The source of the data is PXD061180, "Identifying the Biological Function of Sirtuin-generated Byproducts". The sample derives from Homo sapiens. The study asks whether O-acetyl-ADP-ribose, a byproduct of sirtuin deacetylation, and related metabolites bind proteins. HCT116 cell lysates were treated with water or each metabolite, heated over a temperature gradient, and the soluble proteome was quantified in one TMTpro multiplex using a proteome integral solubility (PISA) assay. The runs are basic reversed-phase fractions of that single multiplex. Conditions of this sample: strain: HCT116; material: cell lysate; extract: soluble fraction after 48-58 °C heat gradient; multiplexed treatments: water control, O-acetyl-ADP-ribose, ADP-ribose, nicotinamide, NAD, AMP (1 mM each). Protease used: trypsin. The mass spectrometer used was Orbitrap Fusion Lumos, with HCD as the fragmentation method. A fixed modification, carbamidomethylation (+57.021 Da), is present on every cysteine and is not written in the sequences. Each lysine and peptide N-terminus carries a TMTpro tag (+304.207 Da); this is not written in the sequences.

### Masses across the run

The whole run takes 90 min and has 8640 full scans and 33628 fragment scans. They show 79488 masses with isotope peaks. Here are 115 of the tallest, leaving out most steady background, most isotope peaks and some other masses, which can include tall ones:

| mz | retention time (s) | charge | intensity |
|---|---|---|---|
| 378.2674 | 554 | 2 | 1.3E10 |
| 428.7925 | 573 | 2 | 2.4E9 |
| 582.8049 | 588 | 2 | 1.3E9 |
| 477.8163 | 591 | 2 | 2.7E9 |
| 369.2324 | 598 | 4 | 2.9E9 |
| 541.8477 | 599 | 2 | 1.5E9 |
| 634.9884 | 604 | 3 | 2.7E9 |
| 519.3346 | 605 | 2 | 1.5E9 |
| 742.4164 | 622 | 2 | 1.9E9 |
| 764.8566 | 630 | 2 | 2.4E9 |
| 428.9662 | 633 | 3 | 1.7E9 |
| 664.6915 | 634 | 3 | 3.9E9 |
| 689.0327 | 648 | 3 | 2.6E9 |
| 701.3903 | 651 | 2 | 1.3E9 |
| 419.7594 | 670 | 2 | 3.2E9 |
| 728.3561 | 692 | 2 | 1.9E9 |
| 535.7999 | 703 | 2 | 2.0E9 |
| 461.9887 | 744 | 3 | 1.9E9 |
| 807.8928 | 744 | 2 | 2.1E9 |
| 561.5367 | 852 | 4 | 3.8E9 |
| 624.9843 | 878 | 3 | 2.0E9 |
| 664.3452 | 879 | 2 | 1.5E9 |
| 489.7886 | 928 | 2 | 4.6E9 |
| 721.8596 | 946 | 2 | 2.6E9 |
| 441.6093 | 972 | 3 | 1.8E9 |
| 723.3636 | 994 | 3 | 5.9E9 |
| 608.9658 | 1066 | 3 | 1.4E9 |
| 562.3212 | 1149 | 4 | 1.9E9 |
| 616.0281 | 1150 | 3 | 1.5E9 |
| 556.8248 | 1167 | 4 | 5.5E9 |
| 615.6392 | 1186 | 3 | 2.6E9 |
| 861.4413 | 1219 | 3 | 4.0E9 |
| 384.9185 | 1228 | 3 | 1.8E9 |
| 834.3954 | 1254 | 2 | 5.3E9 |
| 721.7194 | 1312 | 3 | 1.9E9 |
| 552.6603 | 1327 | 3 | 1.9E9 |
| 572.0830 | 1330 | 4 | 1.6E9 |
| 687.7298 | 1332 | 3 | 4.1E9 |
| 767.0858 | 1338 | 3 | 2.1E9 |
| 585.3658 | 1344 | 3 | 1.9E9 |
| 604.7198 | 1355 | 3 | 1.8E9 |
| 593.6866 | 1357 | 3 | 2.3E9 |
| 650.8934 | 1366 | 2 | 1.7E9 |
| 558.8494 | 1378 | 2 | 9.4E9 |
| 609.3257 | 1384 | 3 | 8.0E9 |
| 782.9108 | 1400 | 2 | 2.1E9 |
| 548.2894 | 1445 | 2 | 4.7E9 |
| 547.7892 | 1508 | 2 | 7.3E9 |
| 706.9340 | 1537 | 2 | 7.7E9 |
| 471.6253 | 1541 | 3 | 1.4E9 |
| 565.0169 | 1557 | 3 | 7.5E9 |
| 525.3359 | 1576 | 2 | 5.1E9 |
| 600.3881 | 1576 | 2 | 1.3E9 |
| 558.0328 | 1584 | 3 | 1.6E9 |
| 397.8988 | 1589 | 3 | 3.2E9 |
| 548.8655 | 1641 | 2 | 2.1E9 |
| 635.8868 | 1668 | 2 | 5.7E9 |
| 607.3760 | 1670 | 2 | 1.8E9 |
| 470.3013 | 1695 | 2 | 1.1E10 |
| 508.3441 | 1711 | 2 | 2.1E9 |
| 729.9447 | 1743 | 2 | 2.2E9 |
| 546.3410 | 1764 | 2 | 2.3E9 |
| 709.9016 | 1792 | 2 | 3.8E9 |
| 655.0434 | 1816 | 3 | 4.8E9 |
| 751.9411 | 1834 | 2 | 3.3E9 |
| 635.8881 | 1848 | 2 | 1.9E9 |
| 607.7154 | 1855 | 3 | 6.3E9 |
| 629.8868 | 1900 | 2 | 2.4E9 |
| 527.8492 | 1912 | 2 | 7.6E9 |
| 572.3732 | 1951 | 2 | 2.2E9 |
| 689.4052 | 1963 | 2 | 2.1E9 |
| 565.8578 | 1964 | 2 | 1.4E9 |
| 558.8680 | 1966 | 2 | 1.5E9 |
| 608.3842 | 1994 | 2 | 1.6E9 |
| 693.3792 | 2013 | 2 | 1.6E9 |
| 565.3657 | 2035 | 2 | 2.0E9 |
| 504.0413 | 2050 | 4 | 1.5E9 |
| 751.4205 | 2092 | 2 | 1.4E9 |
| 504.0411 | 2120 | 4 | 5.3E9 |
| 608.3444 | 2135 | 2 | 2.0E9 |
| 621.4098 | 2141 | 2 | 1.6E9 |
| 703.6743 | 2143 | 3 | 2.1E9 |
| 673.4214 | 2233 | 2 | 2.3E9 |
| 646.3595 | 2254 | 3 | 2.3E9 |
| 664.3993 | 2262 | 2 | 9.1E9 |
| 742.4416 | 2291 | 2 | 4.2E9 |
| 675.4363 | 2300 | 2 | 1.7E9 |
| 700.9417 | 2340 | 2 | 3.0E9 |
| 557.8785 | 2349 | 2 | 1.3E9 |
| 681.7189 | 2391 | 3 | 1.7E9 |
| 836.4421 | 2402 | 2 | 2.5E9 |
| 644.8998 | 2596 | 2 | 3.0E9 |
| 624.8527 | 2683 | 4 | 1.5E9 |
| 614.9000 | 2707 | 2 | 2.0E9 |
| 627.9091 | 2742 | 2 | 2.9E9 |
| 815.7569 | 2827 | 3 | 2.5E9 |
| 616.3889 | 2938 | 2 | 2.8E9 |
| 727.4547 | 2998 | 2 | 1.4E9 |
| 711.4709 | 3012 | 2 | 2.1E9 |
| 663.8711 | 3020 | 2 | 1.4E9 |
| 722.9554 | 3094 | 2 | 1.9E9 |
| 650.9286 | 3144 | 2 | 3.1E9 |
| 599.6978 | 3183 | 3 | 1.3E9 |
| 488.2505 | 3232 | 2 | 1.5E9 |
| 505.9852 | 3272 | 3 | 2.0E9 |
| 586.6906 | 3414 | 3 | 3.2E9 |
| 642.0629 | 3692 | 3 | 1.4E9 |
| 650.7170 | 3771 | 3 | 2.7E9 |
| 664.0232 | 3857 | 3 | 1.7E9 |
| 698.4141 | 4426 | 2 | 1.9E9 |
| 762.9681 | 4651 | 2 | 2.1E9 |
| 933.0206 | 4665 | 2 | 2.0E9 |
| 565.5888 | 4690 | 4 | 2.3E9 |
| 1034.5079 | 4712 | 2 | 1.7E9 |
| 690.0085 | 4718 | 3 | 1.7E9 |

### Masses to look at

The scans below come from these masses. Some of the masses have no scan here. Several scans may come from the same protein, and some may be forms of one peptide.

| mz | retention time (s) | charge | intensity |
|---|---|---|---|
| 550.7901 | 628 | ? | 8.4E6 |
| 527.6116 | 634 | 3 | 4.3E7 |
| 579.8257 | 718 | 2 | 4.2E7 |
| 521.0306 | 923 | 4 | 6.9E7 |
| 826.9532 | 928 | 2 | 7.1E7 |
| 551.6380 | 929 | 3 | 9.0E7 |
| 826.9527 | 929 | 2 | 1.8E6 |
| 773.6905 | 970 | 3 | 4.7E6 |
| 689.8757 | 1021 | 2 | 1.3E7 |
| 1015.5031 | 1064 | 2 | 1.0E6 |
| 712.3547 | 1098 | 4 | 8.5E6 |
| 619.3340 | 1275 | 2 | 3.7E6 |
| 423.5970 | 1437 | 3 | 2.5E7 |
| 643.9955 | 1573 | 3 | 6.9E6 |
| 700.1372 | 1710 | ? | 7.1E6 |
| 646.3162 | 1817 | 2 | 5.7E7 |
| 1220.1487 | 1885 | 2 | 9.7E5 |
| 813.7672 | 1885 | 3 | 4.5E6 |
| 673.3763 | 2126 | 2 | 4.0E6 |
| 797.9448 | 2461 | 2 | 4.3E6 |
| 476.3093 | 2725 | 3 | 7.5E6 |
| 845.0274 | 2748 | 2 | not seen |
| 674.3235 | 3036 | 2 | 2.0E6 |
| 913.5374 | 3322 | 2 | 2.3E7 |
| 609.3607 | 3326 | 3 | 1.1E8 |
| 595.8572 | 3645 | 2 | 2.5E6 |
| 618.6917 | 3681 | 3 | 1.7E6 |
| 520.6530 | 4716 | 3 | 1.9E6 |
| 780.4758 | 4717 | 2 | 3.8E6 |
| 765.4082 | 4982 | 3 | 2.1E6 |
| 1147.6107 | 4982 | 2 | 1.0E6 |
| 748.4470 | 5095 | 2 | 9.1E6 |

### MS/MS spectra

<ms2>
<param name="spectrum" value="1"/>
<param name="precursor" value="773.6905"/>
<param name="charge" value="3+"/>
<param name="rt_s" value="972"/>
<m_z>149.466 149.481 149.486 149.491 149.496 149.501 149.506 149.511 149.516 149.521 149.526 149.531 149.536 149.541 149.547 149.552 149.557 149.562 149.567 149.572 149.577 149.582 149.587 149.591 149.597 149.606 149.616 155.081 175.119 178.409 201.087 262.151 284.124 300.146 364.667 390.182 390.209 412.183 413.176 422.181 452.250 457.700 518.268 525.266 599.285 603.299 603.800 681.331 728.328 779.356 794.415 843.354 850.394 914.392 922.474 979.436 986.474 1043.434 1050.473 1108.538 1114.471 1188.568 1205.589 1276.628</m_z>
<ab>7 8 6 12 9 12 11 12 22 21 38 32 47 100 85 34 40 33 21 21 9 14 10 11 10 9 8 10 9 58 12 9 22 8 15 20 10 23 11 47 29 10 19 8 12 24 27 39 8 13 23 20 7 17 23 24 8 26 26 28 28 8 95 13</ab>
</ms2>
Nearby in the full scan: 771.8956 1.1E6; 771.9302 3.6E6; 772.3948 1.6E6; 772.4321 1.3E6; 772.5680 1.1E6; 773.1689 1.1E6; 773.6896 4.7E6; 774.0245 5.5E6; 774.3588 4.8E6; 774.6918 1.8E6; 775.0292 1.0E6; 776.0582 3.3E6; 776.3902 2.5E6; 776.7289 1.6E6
Rank 1: M[Oxidation]M[Oxidation]EDAEAPGEQLYQQSR
Match probability: 99%
What each peak is: 175.119 is y1, 262.151 is y2, 284.124 is int PGE, 390.209 is y3, 412.183 is int PGEQ, 452.250 is b1, 518.268 is y4, 525.266 is int PGEQL, 599.285 is b2, 603.299 is y10++, 603.800 is y10++ isotope, 681.331 is y5, 728.328 is b3, 779.356 is b4-CH4SO, 794.415 is y6, 843.354 is b4, 850.394 is b5-CH4SO, 914.392 is b5, 922.474 is y7, 979.436 is b6-CH4SO, 1043.434 is b6, 1050.473 is b7-CH4SO, 1108.538 is y9, 1114.471 is b7, 1188.568 is y10-NH3, 1205.589 is y10, 1276.628 is y11

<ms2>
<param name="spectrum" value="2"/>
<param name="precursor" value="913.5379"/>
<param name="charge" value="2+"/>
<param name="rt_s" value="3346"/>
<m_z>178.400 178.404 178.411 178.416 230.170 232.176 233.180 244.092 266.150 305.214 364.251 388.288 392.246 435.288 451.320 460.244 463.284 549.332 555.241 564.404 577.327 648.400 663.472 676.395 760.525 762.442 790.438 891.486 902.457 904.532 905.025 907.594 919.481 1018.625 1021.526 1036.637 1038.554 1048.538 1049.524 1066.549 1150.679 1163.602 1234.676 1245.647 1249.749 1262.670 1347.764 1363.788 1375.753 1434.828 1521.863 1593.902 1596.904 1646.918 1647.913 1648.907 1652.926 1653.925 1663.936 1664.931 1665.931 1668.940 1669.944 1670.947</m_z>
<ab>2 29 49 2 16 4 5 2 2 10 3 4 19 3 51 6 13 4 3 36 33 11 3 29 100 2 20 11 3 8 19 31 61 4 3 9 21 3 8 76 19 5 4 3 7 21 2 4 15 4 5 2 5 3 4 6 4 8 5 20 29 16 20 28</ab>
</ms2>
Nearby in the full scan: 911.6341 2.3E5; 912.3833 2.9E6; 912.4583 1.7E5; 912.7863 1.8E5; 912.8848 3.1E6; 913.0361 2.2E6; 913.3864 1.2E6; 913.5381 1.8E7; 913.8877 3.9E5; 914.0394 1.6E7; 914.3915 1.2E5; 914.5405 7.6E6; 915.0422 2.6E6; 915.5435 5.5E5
Rank 1: SANVNEFPVLK
Match probability: 99%
What each peak is: 244.092 is int NE, 305.214 is cleaved tag, 364.251 is a1, 392.246 is b1, 435.288 is a2, 451.320 is y1, 463.284 is b2, 549.332 is a3, 564.404 is y2, 577.327 is b3, 648.400 is a4, 663.472 is y3, 676.395 is b4, 760.525 is y4, 762.442 is a5, 790.438 is b5, 891.486 is a6, 902.457 is b6-NH3, 904.532 is p-H2O++, 905.025 is p-NH3++, 907.594 is y5, 919.481 is b6, 1018.625 is y6-H2O, 1036.637 is y6, 1038.554 is a7, 1048.538 is b7-H2O, 1049.524 is b7-NH3, 1066.549 is b7, 1150.679 is y7, 1163.602 is b8, 1234.676 is a9, 1245.647 is b9-NH3, 1249.749 is y8, 1262.670 is b9, 1347.764 is a10, 1363.788 is y9, 1375.753 is b10, 1434.828 is y10

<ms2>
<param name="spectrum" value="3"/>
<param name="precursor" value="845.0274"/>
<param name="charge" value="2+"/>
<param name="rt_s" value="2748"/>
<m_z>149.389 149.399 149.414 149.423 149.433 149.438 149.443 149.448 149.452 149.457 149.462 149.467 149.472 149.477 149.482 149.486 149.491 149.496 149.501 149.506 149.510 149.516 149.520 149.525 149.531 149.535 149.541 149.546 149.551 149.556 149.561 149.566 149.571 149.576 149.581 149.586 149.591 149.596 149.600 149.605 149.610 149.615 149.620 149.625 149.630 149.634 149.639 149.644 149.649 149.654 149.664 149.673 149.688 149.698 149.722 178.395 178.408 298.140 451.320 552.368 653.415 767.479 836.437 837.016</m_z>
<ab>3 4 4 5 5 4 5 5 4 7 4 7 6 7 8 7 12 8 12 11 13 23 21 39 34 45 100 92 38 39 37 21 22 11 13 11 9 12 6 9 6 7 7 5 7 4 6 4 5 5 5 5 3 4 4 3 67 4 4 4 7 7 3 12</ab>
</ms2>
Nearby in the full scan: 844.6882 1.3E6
Rank 1: no confident match

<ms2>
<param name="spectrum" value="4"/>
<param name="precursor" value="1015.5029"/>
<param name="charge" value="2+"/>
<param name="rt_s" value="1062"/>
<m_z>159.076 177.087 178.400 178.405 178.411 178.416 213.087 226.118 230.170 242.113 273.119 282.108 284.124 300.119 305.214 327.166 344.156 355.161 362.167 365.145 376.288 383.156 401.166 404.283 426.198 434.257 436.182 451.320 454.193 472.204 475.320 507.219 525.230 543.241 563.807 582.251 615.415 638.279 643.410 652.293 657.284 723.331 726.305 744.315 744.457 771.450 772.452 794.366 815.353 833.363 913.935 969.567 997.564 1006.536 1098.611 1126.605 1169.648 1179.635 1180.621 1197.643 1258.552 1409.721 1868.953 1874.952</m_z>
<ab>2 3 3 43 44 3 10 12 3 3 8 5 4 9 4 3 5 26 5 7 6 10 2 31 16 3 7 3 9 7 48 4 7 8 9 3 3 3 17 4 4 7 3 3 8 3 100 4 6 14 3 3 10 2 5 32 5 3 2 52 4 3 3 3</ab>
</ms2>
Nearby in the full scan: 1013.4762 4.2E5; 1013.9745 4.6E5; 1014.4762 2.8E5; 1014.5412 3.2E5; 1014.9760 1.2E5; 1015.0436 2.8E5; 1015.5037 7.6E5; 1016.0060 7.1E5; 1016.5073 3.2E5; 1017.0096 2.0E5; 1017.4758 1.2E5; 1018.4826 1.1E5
Rank 1: VAPAEPQEAPDSTAAGGSA
Match probability: 99%
What each peak is: 159.076 is y2-H2O, 177.087 is y2, 213.087 is int PD, 226.118 is int PQ, 273.119 is y4-H2O, 282.108 is int PDS-H2O, 284.124 is int APD, 300.119 is int PDS, 305.214 is cleaved tag, 344.156 is y5-H2O, 355.161 is int EPQ, 362.167 is y5, 376.288 is a1, 401.166 is int PDST, 404.283 is b1, 426.198 is int AEPQ, 472.204 is int PDSTA, 475.320 is b2, 543.241 is int PDSTAA, 615.415 is a4, 638.279 is int PQEAPD, 643.410 is b4, 652.293 is int PAEPQE, 744.457 is a5, 772.452 is b5, 815.353 is y10-H2O, 833.363 is y10, 969.567 is a7, 997.564 is b7, 1098.611 is a8, 1126.605 is b8, 1169.648 is a9, 1179.635 is b9-H2O, 1180.621 is b9-NH3, 1197.643 is b9, 1258.552 is y14, 1409.721 is b11

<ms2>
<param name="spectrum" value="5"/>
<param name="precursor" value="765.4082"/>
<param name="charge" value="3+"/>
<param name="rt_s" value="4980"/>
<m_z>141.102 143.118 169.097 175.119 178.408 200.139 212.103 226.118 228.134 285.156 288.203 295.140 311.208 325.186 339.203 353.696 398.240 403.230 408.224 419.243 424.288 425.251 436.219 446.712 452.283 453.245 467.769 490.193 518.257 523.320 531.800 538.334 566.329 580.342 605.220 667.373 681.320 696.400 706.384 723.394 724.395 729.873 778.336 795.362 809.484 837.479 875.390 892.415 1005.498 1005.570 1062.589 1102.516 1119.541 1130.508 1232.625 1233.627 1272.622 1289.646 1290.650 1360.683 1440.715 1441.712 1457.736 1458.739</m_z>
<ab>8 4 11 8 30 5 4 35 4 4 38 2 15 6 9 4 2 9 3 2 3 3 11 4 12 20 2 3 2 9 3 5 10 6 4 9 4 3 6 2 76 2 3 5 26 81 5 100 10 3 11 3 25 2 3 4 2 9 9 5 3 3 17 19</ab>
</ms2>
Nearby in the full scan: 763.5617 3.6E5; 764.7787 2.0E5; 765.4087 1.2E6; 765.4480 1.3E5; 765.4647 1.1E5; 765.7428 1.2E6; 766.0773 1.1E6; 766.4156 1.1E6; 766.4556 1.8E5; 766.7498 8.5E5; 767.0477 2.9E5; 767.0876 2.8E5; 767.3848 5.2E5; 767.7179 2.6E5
Rank 1: FAGSGIPAGINIPNYDDLR
Match probability: 99%
What each peak is: 141.102 is int PA-CO, 169.097 is int PA, 175.119 is y1, 200.139 is int IN-CO, 212.103 is int PN, 226.118 is int PAG, 228.134 is int IN, 285.156 is int GIN, 288.203 is y2, 325.186 is int NIP, 339.203 is int GIPA, 398.240 is int GINI, 403.230 is y3, 424.288 is a1, 446.712 is y7++, 452.283 is b1, 453.245 is int PAGIN, 490.193 is int PNYD, 518.257 is y4, 523.320 is b2, 566.329 is int PAGINI, 580.342 is b3, 605.220 is int PNYDD, 667.373 is b4, 681.320 is y5, 696.400 is a5, 706.384 is b5-H2O, 724.395 is b5, 778.336 is y6-NH3, 795.362 is y6, 809.484 is a6, 837.479 is b6, 875.390 is y7-NH3, 892.415 is y7, 1005.498 is y8, 1005.570 is b8, 1062.589 is b9, 1102.516 is y9-NH3, 1119.541 is y9, 1232.625 is y10, 1233.627 is y10 isotope, 1272.622 is y11-NH3, 1289.646 is y11, 1290.650 is y11 isotope, 1360.683 is y12, 1440.715 is y13-NH3, 1441.712 is y13-NH3 isotope, 1457.736 is y13, 1458.739 is y13 isotope

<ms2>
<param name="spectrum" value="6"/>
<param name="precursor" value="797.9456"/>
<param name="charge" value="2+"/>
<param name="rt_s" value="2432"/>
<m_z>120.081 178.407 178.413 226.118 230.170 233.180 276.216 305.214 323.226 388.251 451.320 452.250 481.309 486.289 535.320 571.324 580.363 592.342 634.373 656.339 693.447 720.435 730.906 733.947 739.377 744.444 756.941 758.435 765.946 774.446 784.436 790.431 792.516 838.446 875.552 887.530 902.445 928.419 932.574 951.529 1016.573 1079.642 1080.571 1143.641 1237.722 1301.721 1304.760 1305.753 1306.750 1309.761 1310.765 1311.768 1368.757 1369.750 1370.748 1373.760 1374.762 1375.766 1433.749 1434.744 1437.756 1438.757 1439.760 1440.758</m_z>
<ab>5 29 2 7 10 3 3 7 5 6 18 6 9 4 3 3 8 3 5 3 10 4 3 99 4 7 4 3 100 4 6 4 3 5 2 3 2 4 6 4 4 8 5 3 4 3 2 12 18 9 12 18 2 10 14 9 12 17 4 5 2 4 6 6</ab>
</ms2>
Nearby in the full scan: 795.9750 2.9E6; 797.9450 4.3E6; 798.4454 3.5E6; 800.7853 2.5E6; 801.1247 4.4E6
Rank 1: M[Oxidation]FGM[Oxidation]VLEK
Match probability: 90%
What each peak is: 120.081 is imm(F), 305.214 is cleaved tag, 388.251 is y4-NH3++, 451.320 is y1, 452.250 is b1, 535.320 is b2-CH4SO, 571.324 is a2, 580.363 is y2, 592.342 is b3-CH4SO, 656.339 is b3, 693.447 is y3, 739.377 is b4-CH4SO, 765.946 is p-CH4SO++, 792.516 is y4, 838.446 is b5-CH4SO, 875.552 is y5-CH4SO, 902.445 is b5, 932.574 is y6-CH4SO, 951.529 is b6-CH4SO, 1079.642 is y7-CH4SO, 1080.571 is b7-CH4SO, 1143.641 is y7

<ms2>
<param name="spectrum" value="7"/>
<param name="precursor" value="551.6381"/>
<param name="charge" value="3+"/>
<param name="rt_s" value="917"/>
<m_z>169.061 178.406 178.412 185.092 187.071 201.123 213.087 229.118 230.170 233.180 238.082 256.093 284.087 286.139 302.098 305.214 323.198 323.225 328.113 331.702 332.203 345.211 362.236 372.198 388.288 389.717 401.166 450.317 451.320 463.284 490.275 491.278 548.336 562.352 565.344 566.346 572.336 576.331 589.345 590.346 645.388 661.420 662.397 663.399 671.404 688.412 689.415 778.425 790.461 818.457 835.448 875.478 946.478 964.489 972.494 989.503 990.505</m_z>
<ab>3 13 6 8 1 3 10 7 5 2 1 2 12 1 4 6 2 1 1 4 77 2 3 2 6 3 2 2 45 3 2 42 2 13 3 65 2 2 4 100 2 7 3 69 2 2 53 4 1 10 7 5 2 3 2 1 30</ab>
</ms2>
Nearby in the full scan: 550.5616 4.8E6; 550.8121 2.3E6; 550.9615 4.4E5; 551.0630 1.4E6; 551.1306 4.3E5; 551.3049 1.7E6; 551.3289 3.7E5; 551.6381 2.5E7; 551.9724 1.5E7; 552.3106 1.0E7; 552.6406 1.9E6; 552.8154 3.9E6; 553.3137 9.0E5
Rank 1: GEVVEGDPDK
Match probability: 99%
What each peak is: 169.061 is int EG-H2O, 185.092 is int DP-CO, 187.071 is int EG, 201.123 is int EV-CO, 213.087 is int DP, 229.118 is int EV, 284.087 is int EGD-H2O, 286.139 is int VEG, 302.098 is int EGD, 305.214 is cleaved tag, 323.198 is y3-H2O++, 328.113 is int DPD, 332.203 is y3++, 362.236 is b1, 389.717 is y4++, 401.166 is int VEGD, 451.320 is y1, 463.284 is a2, 491.278 is b2, 548.336 is y2-H2O, 562.352 is a3, 566.346 is y2, 572.336 is b3-H2O, 590.346 is b3, 645.388 is y3-H2O, 661.420 is a4, 663.399 is y3, 671.404 is b4-H2O, 689.415 is b4, 778.425 is y4, 790.461 is a5, 818.457 is b5, 835.448 is y5, 875.478 is b6, 946.478 is y6-H2O, 964.489 is y6, 972.494 is b7-H2O, 990.505 is b7

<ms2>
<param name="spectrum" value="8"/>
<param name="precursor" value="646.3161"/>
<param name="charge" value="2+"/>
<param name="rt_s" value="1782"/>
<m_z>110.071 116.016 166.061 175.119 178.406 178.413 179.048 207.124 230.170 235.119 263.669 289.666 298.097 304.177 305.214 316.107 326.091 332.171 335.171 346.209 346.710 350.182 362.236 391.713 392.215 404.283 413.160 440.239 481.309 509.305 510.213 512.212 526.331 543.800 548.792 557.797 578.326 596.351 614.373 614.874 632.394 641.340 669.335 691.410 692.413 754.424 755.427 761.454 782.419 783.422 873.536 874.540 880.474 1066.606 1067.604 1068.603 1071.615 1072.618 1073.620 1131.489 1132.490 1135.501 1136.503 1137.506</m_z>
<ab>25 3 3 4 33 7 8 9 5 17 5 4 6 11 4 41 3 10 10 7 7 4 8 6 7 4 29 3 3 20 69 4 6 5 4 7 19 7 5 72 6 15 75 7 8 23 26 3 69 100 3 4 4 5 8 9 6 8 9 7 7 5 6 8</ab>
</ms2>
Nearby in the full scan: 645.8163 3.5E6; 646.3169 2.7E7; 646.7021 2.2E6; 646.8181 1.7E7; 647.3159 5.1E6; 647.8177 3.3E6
Rank 1: GFCLPPHC
Match probability: 99%
What each peak is: 110.071 is imm(H), 179.048 is y1, 298.097 is y2-H2O, 305.214 is cleaved tag, 316.107 is y2, 332.171 is int PPH, 362.236 is b1, 413.160 is y3, 481.309 is a2, 509.305 is b2, 510.213 is y4, 641.340 is a3, 669.335 is b3, 754.424 is a4, 782.419 is b4

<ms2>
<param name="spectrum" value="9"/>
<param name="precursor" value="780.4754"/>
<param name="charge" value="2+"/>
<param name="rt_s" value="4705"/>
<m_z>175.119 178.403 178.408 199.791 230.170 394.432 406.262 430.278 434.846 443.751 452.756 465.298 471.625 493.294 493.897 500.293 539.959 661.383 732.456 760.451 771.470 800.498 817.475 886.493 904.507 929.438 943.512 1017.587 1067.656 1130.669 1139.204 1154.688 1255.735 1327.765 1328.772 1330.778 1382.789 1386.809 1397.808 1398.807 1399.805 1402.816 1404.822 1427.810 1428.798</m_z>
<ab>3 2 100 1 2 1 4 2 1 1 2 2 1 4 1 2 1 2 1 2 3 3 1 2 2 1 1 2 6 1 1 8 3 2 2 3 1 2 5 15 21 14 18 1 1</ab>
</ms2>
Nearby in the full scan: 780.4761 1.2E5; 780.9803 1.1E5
Rank 1: TSPAVGSILAAIR
Match probability: 99%
What each peak is: 175.119 is y1, 406.262 is b1, 430.278 is y4, 465.298 is a2, 493.294 is b2, 661.383 is b4, 732.456 is a5, 760.451 is b5, 771.470 is p-H2O++, 800.498 is y8, 817.475 is b6, 886.493 is b7-H2O, 904.507 is b7, 1017.587 is b8, 1067.656 is y11, 1130.669 is b9, 1154.688 is y12

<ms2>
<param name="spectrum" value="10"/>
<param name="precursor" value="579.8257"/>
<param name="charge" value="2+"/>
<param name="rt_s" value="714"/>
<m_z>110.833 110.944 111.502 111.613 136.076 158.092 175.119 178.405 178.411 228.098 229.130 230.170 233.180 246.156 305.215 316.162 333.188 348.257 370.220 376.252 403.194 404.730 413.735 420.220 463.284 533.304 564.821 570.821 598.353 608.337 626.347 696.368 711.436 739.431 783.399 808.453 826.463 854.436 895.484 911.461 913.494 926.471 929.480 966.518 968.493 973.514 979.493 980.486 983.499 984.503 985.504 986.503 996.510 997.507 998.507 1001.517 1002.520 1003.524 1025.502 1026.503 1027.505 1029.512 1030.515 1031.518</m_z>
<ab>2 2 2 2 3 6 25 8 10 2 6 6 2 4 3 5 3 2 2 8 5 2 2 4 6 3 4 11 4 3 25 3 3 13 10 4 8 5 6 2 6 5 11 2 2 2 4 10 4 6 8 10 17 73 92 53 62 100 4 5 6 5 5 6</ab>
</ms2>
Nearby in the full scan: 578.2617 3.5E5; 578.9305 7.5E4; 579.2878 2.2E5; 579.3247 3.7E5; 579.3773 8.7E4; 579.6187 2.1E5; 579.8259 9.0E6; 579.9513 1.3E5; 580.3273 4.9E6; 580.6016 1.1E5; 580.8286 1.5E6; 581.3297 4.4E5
Rank 1: ASYISSAR
Match probability: 99%
What each peak is: 136.076 is imm(Y), 158.092 is y1-NH3, 175.119 is y1, 229.130 is y2-NH3, 246.156 is y2, 305.215 is cleaved tag, 316.162 is y3-NH3, 333.188 is y3, 348.257 is a1, 376.252 is b1, 403.194 is y4-NH3, 420.220 is y4, 463.284 is b2, 533.304 is y5, 570.821 is p-H2O++, 598.353 is a3, 608.337 is b3-H2O, 626.347 is b3, 696.368 is y6, 711.436 is a4, 739.431 is b4, 783.399 is y7, 808.453 is b5-H2O, 826.463 is b5, 895.484 is b6-H2O, 913.494 is b6, 966.518 is b7-H2O

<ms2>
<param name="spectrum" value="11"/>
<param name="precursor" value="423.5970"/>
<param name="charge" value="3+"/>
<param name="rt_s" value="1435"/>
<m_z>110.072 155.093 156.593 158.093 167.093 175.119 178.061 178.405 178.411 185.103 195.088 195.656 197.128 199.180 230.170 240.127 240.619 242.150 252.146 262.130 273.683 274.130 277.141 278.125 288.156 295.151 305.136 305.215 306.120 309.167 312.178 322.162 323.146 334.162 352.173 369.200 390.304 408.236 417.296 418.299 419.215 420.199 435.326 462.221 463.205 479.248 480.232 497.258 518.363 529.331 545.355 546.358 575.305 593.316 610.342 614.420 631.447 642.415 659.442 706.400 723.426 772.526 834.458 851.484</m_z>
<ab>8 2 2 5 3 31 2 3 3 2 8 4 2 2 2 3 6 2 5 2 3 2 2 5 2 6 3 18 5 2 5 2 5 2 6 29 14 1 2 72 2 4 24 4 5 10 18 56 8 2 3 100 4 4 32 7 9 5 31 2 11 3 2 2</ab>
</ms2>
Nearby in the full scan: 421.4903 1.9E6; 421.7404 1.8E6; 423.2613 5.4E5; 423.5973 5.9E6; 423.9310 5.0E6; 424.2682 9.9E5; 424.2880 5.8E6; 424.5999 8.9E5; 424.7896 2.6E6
Rank 1: LQLLQGHR
Match probability: 99%
What each peak is: 110.072 is imm(H), 156.593 is y2++, 158.093 is y1-NH3, 167.093 is int GH-CO, 175.119 is y1, 185.103 is y3++, 195.088 is int GH, 240.619 is y4-NH3++, 242.150 is int QL, 295.151 is y2-NH3, 305.215 is cleaved tag, 312.178 is y2, 323.146 is int QGH, 352.173 is y3-NH3, 369.200 is y3, 390.304 is a1, 418.299 is b1, 479.248 is y4-H2O, 480.232 is y4-NH3, 497.258 is y4, 518.363 is a2, 529.331 is b2-NH3, 546.358 is b2, 593.316 is y5-NH3, 610.342 is y5, 631.447 is a3, 642.415 is b3-NH3, 659.442 is b3, 706.400 is y6-NH3, 723.426 is y6, 772.526 is b4, 834.458 is y7-NH3, 851.484 is y7

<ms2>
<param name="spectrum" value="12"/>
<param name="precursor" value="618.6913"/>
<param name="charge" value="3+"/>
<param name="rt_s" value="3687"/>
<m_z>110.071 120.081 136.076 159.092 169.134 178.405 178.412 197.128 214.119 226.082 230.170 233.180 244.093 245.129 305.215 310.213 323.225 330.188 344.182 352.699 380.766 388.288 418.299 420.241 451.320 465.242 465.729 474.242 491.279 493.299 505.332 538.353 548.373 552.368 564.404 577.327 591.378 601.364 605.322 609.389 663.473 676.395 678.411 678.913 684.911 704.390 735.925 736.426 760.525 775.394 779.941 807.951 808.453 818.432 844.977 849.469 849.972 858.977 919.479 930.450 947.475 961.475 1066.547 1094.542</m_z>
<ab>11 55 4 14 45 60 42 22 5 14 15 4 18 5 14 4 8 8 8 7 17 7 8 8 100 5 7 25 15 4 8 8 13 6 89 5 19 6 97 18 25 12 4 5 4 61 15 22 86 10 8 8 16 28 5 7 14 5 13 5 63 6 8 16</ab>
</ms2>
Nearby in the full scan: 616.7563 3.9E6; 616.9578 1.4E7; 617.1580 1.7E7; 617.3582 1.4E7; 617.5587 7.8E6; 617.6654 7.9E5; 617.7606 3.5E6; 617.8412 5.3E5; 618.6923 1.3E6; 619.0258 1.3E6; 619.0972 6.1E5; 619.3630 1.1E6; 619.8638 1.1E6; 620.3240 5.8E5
Compared with scan 2, this peptide measures about 27.99 Da heavier. Recurring here: scan 2's y1, y2, y3 and y4. Moved by the same mass: scan 2's b1 to 420.241, b2 to 491.279, b3 to 605.322, b4 to 704.390, b5 to 818.432.
Rank 1: S[Formyl]ANVNEFPVLK
Match probability: 90%
What each peak is: 120.081 is imm(F), 169.134 is int PV-CO, 197.128 is int PV, 214.119 is int NV, 226.082 is int NE-H2O, 244.093 is int NE, 245.129 is int FP, 305.215 is cleaved tag, 310.213 is int PVL, 380.766 is y4++, 420.241 is b1, 451.320 is y1, 491.279 is b2, 564.404 is y2, 577.327 is a3, 605.322 is b3, 663.473 is y3, 676.395 is a4, 704.390 is b4, 760.525 is y4, 818.432 is b5, 919.479 is a6, 930.450 is b6-NH3, 947.475 is b6, 1066.547 is a7, 1094.542 is b7

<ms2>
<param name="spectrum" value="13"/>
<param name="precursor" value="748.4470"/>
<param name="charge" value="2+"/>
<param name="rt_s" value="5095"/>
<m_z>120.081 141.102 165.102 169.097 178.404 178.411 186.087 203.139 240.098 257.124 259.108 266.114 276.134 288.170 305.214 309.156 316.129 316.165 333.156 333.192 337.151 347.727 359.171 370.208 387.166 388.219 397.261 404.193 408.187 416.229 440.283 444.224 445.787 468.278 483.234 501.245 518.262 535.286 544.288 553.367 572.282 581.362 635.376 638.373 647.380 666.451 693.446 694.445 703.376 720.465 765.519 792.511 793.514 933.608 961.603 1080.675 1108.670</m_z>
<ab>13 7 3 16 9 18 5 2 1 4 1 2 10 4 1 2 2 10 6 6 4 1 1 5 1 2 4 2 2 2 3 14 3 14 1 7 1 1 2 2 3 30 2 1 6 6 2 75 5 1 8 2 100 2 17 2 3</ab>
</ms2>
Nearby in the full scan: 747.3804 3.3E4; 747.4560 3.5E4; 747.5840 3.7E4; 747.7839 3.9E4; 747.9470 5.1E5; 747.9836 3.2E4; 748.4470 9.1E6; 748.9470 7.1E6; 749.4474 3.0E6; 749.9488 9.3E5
Rank 1: YLLVPAFQGAL
Match probability: 99%
What each peak is: 120.081 is imm(F), 141.102 is int PA-CO, 169.097 is int PA, 186.087 is int QG, 203.139 is y2, 257.124 is int QGA, 276.134 is int FQ, 305.214 is cleaved tag, 316.165 is int PAF, 333.156 is int FQG, 370.208 is y4-H2O, 388.219 is y4, 404.193 is int AFQG, 440.283 is a1, 444.224 is int PAFQ, 468.278 is b1, 501.245 is int PAFQG, 518.262 is y5-NH3, 535.286 is y5, 553.367 is a2, 572.282 is int PAFQGA, 581.362 is b2, 666.451 is a3, 694.445 is b3, 703.376 is y7, 765.519 is a4, 793.514 is b4, 933.608 is a6, 961.603 is b6, 1080.675 is a7, 1108.670 is b7

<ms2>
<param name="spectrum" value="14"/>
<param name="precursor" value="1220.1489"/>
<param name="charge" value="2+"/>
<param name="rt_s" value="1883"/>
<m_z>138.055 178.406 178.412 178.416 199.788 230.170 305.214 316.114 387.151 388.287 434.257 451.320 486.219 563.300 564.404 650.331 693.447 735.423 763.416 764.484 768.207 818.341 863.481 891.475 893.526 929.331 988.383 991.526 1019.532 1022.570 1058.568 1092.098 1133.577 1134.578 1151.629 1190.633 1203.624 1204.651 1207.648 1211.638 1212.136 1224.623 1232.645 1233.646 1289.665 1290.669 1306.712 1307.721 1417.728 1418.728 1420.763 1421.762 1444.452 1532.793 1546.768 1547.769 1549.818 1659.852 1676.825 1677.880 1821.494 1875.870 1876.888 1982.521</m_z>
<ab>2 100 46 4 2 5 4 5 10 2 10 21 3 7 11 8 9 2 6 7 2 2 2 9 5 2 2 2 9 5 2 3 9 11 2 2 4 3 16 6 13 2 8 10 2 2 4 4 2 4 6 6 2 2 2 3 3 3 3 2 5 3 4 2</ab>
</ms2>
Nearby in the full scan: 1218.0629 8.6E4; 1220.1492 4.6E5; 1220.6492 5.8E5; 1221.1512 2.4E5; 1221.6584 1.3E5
Rank 1: EESLQQNVGQEEAEIK
Match probability: 99%
What each peak is: 305.214 is cleaved tag, 387.151 is int QEE, 434.257 is b1, 451.320 is y1, 563.300 is b2, 564.404 is y2, 650.331 is b3, 693.447 is y3, 735.423 is a4, 763.416 is b4, 764.484 is y4, 863.481 is a5, 891.475 is b5, 893.526 is y5, 1019.532 is b6, 1022.570 is y6, 1133.577 is b7, 1134.578 is b7 isotope, 1190.633 is y8-NH3, 1204.651 is a8, 1207.648 is y8, 1211.638 is p-NH3++, 1212.136 is p-NH3++ isotope, 1232.645 is b8, 1233.646 is b8 isotope, 1289.665 is b9, 1290.669 is b9 isotope, 1306.712 is y9, 1307.721 is y9 isotope, 1417.728 is b10, 1418.728 is b10 isotope, 1420.763 is y10, 1421.762 is y10 isotope, 1546.768 is b11, 1547.769 is b11 isotope, 1659.852 is y12-NH3

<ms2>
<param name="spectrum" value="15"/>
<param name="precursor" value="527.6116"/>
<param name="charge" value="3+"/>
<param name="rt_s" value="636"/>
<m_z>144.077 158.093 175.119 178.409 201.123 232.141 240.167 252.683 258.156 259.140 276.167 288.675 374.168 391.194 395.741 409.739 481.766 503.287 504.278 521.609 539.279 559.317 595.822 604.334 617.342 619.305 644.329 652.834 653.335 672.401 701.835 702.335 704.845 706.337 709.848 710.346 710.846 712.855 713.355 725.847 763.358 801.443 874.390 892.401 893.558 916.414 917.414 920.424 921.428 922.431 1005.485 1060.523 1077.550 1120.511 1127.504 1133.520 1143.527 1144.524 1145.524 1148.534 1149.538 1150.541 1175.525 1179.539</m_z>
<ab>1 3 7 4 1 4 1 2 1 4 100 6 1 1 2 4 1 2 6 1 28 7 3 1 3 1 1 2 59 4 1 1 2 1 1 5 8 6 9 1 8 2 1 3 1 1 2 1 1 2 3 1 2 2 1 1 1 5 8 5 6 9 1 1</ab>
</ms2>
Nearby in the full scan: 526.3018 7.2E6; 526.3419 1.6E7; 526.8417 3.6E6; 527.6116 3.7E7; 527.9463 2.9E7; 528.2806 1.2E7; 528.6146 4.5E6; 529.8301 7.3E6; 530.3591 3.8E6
Rank 1: RDLEGSDIDTR
Match probability: 99%
What each peak is: 158.093 is y1-NH3, 175.119 is y1, 258.156 is y2-H2O, 259.140 is y2-NH3, 276.167 is y2, 288.675 is b2++, 374.168 is y3-NH3, 391.194 is y3, 409.739 is b4++, 481.766 is b6++, 504.278 is y4, 521.609 is p-H2O+++, 539.279 is b7++, 559.317 is b2-NH3, 595.822 is b8++, 619.305 is y5, 644.329 is b9-H2O++, 653.335 is b9++, 672.401 is b3-NH3, 706.337 is y6, 763.358 is y7, 801.443 is b4-NH3, 874.390 is y8-H2O, 892.401 is y8, 1005.485 is y9, 1060.523 is b7-NH3, 1077.550 is b7, 1120.511 is y10

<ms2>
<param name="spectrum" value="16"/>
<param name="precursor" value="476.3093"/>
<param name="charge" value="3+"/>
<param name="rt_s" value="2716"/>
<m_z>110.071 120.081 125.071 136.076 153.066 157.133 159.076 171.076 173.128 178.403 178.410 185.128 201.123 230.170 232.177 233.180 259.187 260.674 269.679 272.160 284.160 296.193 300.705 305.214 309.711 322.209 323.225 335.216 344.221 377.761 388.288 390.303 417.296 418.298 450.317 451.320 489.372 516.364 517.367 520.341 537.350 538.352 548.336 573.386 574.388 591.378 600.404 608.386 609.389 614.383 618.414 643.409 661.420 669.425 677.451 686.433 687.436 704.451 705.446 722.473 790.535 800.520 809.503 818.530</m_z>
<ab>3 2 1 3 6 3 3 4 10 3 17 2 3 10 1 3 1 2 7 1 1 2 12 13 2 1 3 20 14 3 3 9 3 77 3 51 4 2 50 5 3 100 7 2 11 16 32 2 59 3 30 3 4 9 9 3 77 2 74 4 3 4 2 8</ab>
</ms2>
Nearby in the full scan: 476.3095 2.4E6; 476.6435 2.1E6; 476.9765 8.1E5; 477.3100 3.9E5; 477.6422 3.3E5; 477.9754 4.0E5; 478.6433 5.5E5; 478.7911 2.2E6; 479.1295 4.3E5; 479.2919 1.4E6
Rank 1: LVTSLASK
Match probability: 99%
What each peak is: 157.133 is int LA-CO, 159.076 is int AS, 173.128 is int VT-CO, 185.128 is int LA, 201.123 is int VT, 260.674 is y2-H2O++, 269.679 is y2++, 272.160 is int SLA, 296.193 is y3-H2O++, 305.214 is cleaved tag, 390.303 is a1, 418.298 is b1, 451.320 is y1, 489.372 is a2, 517.367 is b2, 520.341 is y2-H2O, 538.352 is y2, 591.378 is y3-H2O, 600.404 is b3-H2O, 609.389 is y3, 618.414 is b3, 677.451 is a4, 687.436 is b4-H2O, 705.446 is b4, 722.473 is y4, 790.535 is a5, 800.520 is b5-H2O, 809.503 is y5, 818.530 is b5

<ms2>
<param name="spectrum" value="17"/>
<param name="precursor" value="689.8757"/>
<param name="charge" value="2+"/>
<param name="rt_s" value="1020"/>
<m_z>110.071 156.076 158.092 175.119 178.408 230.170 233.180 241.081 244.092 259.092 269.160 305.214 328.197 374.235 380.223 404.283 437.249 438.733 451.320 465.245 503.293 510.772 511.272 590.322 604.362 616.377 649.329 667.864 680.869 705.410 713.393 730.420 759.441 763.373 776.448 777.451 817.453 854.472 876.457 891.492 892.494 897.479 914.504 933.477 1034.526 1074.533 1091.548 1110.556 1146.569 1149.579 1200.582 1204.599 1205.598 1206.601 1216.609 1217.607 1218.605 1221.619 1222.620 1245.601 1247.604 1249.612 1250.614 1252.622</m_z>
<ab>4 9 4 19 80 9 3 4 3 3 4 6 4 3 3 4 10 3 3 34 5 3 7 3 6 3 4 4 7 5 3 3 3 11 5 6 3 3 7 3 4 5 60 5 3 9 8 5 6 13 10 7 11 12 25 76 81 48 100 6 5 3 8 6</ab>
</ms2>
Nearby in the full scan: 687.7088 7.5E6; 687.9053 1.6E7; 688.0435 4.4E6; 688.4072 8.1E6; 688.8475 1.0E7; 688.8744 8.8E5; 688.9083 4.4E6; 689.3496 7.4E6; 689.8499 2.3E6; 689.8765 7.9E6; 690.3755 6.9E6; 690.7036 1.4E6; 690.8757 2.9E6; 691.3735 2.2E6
Rank 1: CPSNLGTGLR
Match probability: 99%
What each peak is: 158.092 is y1-NH3, 175.119 is y1, 305.214 is cleaved tag, 328.197 is y3-NH3, 437.249 is a1, 465.245 is b1, 503.293 is y5, 616.377 is y6, 649.329 is b3, 680.869 is p-H2O++, 713.393 is y7-NH3, 730.420 is y7, 763.373 is b4, 817.453 is y8, 876.457 is b5, 897.479 is y9-NH3, 914.504 is y9, 933.477 is b6, 1034.526 is b7, 1091.548 is b8

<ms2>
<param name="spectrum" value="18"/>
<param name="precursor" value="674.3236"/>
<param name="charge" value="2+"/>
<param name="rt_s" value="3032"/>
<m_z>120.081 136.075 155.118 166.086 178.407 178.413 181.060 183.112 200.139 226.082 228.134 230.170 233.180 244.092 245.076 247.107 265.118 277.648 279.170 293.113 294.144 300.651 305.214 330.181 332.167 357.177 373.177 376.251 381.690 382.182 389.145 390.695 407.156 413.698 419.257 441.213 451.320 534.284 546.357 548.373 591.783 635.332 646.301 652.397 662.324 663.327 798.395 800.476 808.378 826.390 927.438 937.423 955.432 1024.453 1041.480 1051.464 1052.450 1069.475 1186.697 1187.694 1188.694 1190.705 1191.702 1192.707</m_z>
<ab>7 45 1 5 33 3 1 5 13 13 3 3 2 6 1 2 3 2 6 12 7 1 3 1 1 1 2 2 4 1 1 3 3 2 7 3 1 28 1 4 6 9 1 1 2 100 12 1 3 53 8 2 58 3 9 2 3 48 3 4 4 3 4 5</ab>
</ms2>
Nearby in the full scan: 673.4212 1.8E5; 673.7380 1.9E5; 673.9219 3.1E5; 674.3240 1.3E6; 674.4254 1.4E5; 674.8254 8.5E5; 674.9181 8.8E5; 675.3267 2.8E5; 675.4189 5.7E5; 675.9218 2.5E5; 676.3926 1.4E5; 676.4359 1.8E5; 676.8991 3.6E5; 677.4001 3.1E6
Rank 1: NDEYENLF
Match probability: 99%
What each peak is: 120.081 is imm(F), 136.075 is imm(Y), 166.086 is y1, 200.139 is int NL-CO, 226.082 is int EN-H2O, 228.134 is int NL, 244.092 is int EN, 245.076 is int DE, 265.118 is int EY-CO, 279.170 is y2, 293.113 is int EY, 305.214 is cleaved tag, 357.177 is int ENL, 389.145 is int YEN-H2O, 407.156 is int YEN, 419.257 is b1, 534.284 is b2, 635.332 is a3, 646.301 is b3-NH3, 663.327 is b3, 798.395 is a4, 808.378 is b4-H2O, 826.390 is b4, 927.438 is a5, 937.423 is b5-H2O, 955.432 is b5, 1041.480 is a6, 1051.464 is b6-H2O, 1052.450 is b6-NH3, 1069.475 is b6

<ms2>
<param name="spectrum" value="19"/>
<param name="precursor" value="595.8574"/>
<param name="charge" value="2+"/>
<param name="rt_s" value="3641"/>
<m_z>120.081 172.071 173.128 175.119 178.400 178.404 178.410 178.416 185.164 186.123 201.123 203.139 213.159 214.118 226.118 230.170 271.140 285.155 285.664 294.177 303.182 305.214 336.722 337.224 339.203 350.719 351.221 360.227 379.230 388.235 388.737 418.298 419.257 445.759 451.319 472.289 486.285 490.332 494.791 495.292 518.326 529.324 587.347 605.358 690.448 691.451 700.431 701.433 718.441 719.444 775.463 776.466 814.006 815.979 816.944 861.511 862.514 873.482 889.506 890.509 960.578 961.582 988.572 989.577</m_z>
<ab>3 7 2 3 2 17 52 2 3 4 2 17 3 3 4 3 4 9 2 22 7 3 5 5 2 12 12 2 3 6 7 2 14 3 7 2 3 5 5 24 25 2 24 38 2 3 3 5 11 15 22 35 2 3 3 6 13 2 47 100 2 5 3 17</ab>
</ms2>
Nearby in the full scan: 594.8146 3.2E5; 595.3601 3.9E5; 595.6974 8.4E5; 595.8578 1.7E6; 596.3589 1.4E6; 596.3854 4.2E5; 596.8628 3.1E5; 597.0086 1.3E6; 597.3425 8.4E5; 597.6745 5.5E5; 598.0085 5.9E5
Rank 1: NVSLGNVLA
Match probability: 99%
What each peak is: 203.139 is y2, 271.140 is int GNV, 285.155 is int LGN, 305.214 is cleaved tag, 419.257 is b1, 490.332 is a2, 518.326 is b2, 587.347 is p-NH3++, 605.358 is b3, 690.448 is a4, 700.431 is b4-H2O, 718.441 is b4, 775.463 is b5, 861.511 is a6, 889.506 is b6, 960.578 is a7, 988.572 is b7

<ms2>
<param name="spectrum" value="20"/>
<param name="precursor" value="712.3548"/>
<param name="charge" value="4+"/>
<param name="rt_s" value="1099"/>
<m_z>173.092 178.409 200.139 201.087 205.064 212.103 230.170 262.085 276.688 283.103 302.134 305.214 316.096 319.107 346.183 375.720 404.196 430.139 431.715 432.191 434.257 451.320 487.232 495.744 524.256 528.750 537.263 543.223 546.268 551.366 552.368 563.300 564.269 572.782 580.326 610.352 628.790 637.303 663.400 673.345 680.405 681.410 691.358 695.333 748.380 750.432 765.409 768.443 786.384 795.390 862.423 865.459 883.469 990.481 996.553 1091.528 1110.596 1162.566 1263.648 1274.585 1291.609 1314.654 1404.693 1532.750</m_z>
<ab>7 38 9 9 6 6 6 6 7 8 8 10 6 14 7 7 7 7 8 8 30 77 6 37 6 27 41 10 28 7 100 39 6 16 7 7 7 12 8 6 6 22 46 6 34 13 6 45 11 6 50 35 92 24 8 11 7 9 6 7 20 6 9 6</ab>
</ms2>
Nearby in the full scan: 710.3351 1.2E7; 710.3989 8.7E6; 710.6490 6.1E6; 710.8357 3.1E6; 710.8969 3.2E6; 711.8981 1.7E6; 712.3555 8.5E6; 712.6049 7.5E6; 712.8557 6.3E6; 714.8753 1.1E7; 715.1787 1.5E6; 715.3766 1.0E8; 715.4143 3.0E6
Rank 1: EEQGNQTAELQGM[Oxidation]NIDSETK
Match probability: 99%
What each peak is: 173.092 is int TA, 201.087 is int AE, 205.064 is int GM[Oxidation], 262.085 is int M[Oxidation]N, 276.688 is y2++, 302.134 is int TAE, 305.214 is cleaved tag, 319.107 is int GM[Oxidation]N, 375.720 is y4-H2O++, 432.191 is int GM[Oxidation]NI, 434.257 is b1, 451.320 is y1, 552.368 is y2, 563.300 is b2, 663.400 is y3-H2O, 673.345 is b3-H2O, 681.410 is y3, 691.358 is b3, 748.380 is b4, 750.432 is y4-H2O, 768.443 is y4, 862.423 is b5, 865.459 is y5-H2O, 883.469 is y5, 990.481 is b6, 996.553 is y6, 1091.528 is b7, 1110.596 is y7, 1162.566 is b8, 1274.585 is b9-NH3, 1291.609 is b9, 1314.654 is y9, 1404.693 is b10, 1532.750 is b11

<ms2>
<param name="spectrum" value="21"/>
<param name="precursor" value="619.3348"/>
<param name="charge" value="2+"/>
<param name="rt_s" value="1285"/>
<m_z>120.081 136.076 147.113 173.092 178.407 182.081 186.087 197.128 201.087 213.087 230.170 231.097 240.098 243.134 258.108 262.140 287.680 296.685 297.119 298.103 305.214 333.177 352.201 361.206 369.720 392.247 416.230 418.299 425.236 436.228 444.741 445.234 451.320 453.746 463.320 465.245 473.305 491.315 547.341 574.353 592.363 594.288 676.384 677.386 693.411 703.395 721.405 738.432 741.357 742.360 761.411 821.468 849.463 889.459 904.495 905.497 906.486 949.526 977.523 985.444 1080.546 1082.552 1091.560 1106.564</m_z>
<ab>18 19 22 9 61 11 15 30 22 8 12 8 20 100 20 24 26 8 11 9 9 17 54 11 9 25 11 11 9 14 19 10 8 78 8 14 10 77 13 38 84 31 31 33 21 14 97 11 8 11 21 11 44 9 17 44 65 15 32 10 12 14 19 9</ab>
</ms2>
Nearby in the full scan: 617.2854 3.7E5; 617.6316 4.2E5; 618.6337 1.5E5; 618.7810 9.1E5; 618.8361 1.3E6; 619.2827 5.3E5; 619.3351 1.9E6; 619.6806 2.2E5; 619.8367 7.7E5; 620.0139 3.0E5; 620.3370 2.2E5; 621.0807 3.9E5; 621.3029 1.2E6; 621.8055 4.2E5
Rank 1: unassigned

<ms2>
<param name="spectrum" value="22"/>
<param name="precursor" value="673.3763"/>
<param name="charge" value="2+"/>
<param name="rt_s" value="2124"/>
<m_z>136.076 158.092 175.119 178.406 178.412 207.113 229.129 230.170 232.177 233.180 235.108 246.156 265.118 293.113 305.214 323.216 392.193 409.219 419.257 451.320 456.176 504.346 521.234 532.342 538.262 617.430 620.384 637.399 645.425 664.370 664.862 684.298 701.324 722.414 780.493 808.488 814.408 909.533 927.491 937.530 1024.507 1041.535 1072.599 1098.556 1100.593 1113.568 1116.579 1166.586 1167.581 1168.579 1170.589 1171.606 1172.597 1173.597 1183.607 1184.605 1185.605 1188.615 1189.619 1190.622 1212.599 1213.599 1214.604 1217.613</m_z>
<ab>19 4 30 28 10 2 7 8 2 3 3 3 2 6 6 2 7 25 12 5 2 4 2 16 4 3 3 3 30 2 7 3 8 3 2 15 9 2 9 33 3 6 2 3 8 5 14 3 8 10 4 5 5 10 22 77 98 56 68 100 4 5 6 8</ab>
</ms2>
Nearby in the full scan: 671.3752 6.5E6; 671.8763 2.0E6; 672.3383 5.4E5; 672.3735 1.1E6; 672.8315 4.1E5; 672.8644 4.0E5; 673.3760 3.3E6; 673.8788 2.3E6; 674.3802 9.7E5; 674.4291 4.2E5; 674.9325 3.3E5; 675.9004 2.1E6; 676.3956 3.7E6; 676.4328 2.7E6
Rank 1: NLLYEYAR
Match probability: 99%
What each peak is: 136.076 is imm(Y), 158.092 is y1-NH3, 175.119 is y1, 229.129 is y2-NH3, 246.156 is y2, 305.214 is cleaved tag, 392.193 is y3-NH3, 409.219 is y3, 419.257 is b1, 456.176 is int YEY, 504.346 is a2, 521.234 is y4-NH3, 532.342 is b2, 538.262 is y4, 617.430 is a3, 645.425 is b3, 664.370 is p-H2O++, 664.862 is p-NH3++, 684.298 is y5-NH3, 701.324 is y5, 780.493 is a4, 808.488 is b4, 814.408 is y6, 909.533 is a5, 927.491 is y7, 937.530 is b5, 1072.599 is a6, 1100.593 is b6

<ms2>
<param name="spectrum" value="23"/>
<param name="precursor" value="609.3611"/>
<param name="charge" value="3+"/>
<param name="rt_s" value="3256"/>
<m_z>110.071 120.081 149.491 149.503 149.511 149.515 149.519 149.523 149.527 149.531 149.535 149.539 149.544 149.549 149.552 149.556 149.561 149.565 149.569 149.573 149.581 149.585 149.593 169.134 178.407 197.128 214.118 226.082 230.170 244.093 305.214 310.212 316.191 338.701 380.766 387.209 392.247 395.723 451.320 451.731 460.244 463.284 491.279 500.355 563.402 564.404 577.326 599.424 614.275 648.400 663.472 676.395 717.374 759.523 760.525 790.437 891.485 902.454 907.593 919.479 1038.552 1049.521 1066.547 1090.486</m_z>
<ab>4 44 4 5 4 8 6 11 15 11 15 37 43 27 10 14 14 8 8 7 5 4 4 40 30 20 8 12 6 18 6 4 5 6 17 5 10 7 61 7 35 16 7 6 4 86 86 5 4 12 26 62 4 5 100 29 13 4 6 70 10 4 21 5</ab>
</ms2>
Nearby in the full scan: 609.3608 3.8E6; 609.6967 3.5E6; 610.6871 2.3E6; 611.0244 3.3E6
Same neutral mass as scan 2, in a different charge state, but 2 min earlier. Shared peaks include scan 2's b5, b6, b7, y1, y2, y3, y4 and y5.
Rank 1: SANVNEFPVLK
Match probability: 99%
What each peak is: 120.081 is imm(F), 169.134 is int PV-CO, 197.128 is int PV, 214.118 is int NV, 226.082 is int NE-H2O, 244.093 is int NE, 305.214 is cleaved tag, 310.212 is int PVL, 380.766 is y4++, 392.247 is b1, 451.320 is y1, 463.284 is b2, 564.404 is y2, 577.326 is b3, 648.400 is a4, 663.472 is y3, 676.395 is b4, 760.525 is y4, 790.437 is b5, 891.485 is a6, 902.454 is b6-NH3, 907.593 is y5, 919.479 is b6, 1038.552 is a7, 1049.521 is b7-NH3, 1066.547 is b7

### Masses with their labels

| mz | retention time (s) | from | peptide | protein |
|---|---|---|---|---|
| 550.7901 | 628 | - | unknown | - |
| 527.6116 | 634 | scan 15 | RDLEGSDIDTR | CSE1L |
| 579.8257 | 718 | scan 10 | ASYISSAR | TKFC |
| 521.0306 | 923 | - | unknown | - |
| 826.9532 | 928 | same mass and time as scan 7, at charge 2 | GEVVEGDPDK | TIMM44 |
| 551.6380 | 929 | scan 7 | GEVVEGDPDK | TIMM44 |
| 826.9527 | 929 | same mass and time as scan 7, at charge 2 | GEVVEGDPDK | TIMM44 |
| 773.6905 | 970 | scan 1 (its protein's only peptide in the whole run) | M[Oxidation]M[Oxidation]EDAEAPGEQLYQQSR | C19orf25 (rests on one peptide) |
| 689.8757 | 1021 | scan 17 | CPSNLGTGLR | CKB (or a close relative) |
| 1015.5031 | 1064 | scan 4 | VAPAEPQEAPDSTAAGGSA | TKFC |
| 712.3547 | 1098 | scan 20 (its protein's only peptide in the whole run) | EEQGNQTAELQGM[Oxidation]NIDSETK | PANX1 (rests on one peptide) |
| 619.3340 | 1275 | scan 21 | unknown | - |
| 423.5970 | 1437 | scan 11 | LQLLQGHR | TKFC |
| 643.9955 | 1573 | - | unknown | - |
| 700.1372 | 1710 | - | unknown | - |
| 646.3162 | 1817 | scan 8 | GFCLPPHC | CKB |
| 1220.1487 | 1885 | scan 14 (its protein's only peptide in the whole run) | EESLQQNVGQEEAEIK | ASXL1 (rests on one peptide) |
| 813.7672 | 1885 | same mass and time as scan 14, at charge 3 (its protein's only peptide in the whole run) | EESLQQNVGQEEAEIK | ASXL1 (rests on one peptide) |
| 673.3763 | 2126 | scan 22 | NLLYEYAR | SARS2 |
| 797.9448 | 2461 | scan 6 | M[Oxidation]FGM[Oxidation]VLEK | CSE1L |
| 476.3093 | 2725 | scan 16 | LVTSLASK | CSE1L |
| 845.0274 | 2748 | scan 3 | unknown | - |
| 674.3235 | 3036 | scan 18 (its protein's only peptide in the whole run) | NDEYENLF | PPA2 (rests on one peptide) |
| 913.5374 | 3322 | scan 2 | SANVNEFPVLK | CSE1L |
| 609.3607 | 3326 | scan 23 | SANVNEFPVLK | CSE1L |
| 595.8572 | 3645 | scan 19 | NVSLGNVLA | DPP3 |
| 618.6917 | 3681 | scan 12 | S[Formyl]ANVNEFPVLK | CSE1L |
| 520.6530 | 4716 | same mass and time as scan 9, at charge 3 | TSPAVGSILAAIR | TKFC |
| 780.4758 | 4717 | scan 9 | TSPAVGSILAAIR | TKFC |
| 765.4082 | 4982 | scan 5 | FAGSGIPAGINIPNYDDLR | DPP3 |
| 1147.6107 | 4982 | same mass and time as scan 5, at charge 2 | FAGSGIPAGINIPNYDDLR | DPP3 |
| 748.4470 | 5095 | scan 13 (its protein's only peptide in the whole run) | YLLVPAFQGAL | IGBP1 (rests on one peptide) |

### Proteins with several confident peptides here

- Scans 2, 6, 12, 15, 16 and 23: 4 peptides of Exportin-2 (CSE1L, P55060). These scans cover residues 372-382, 433-440, 471-481 and 817-824 of its 971 residues.
- Scans 4, 9, 10 and 11: 4 peptides of Triokinase/FMN cyclase (TKFC, Q3LXA3). These scans cover residues 28-35, 82-94, 352-370 and 544-551 of its 575 residues.
- Scans 5 and 19: 2 peptides of Dipeptidyl peptidase 3 (DPP3, Q9NY33). These scans cover residues 381-399 and 406-414 of its 737 residues.
- Scans 8 and 17: 2 peptides of Creatine kinase B-type (CKB, P12277). These scans cover residues 139-146 and 283-292 of its 381 residues. 1 of the peptides could also come from a close relative.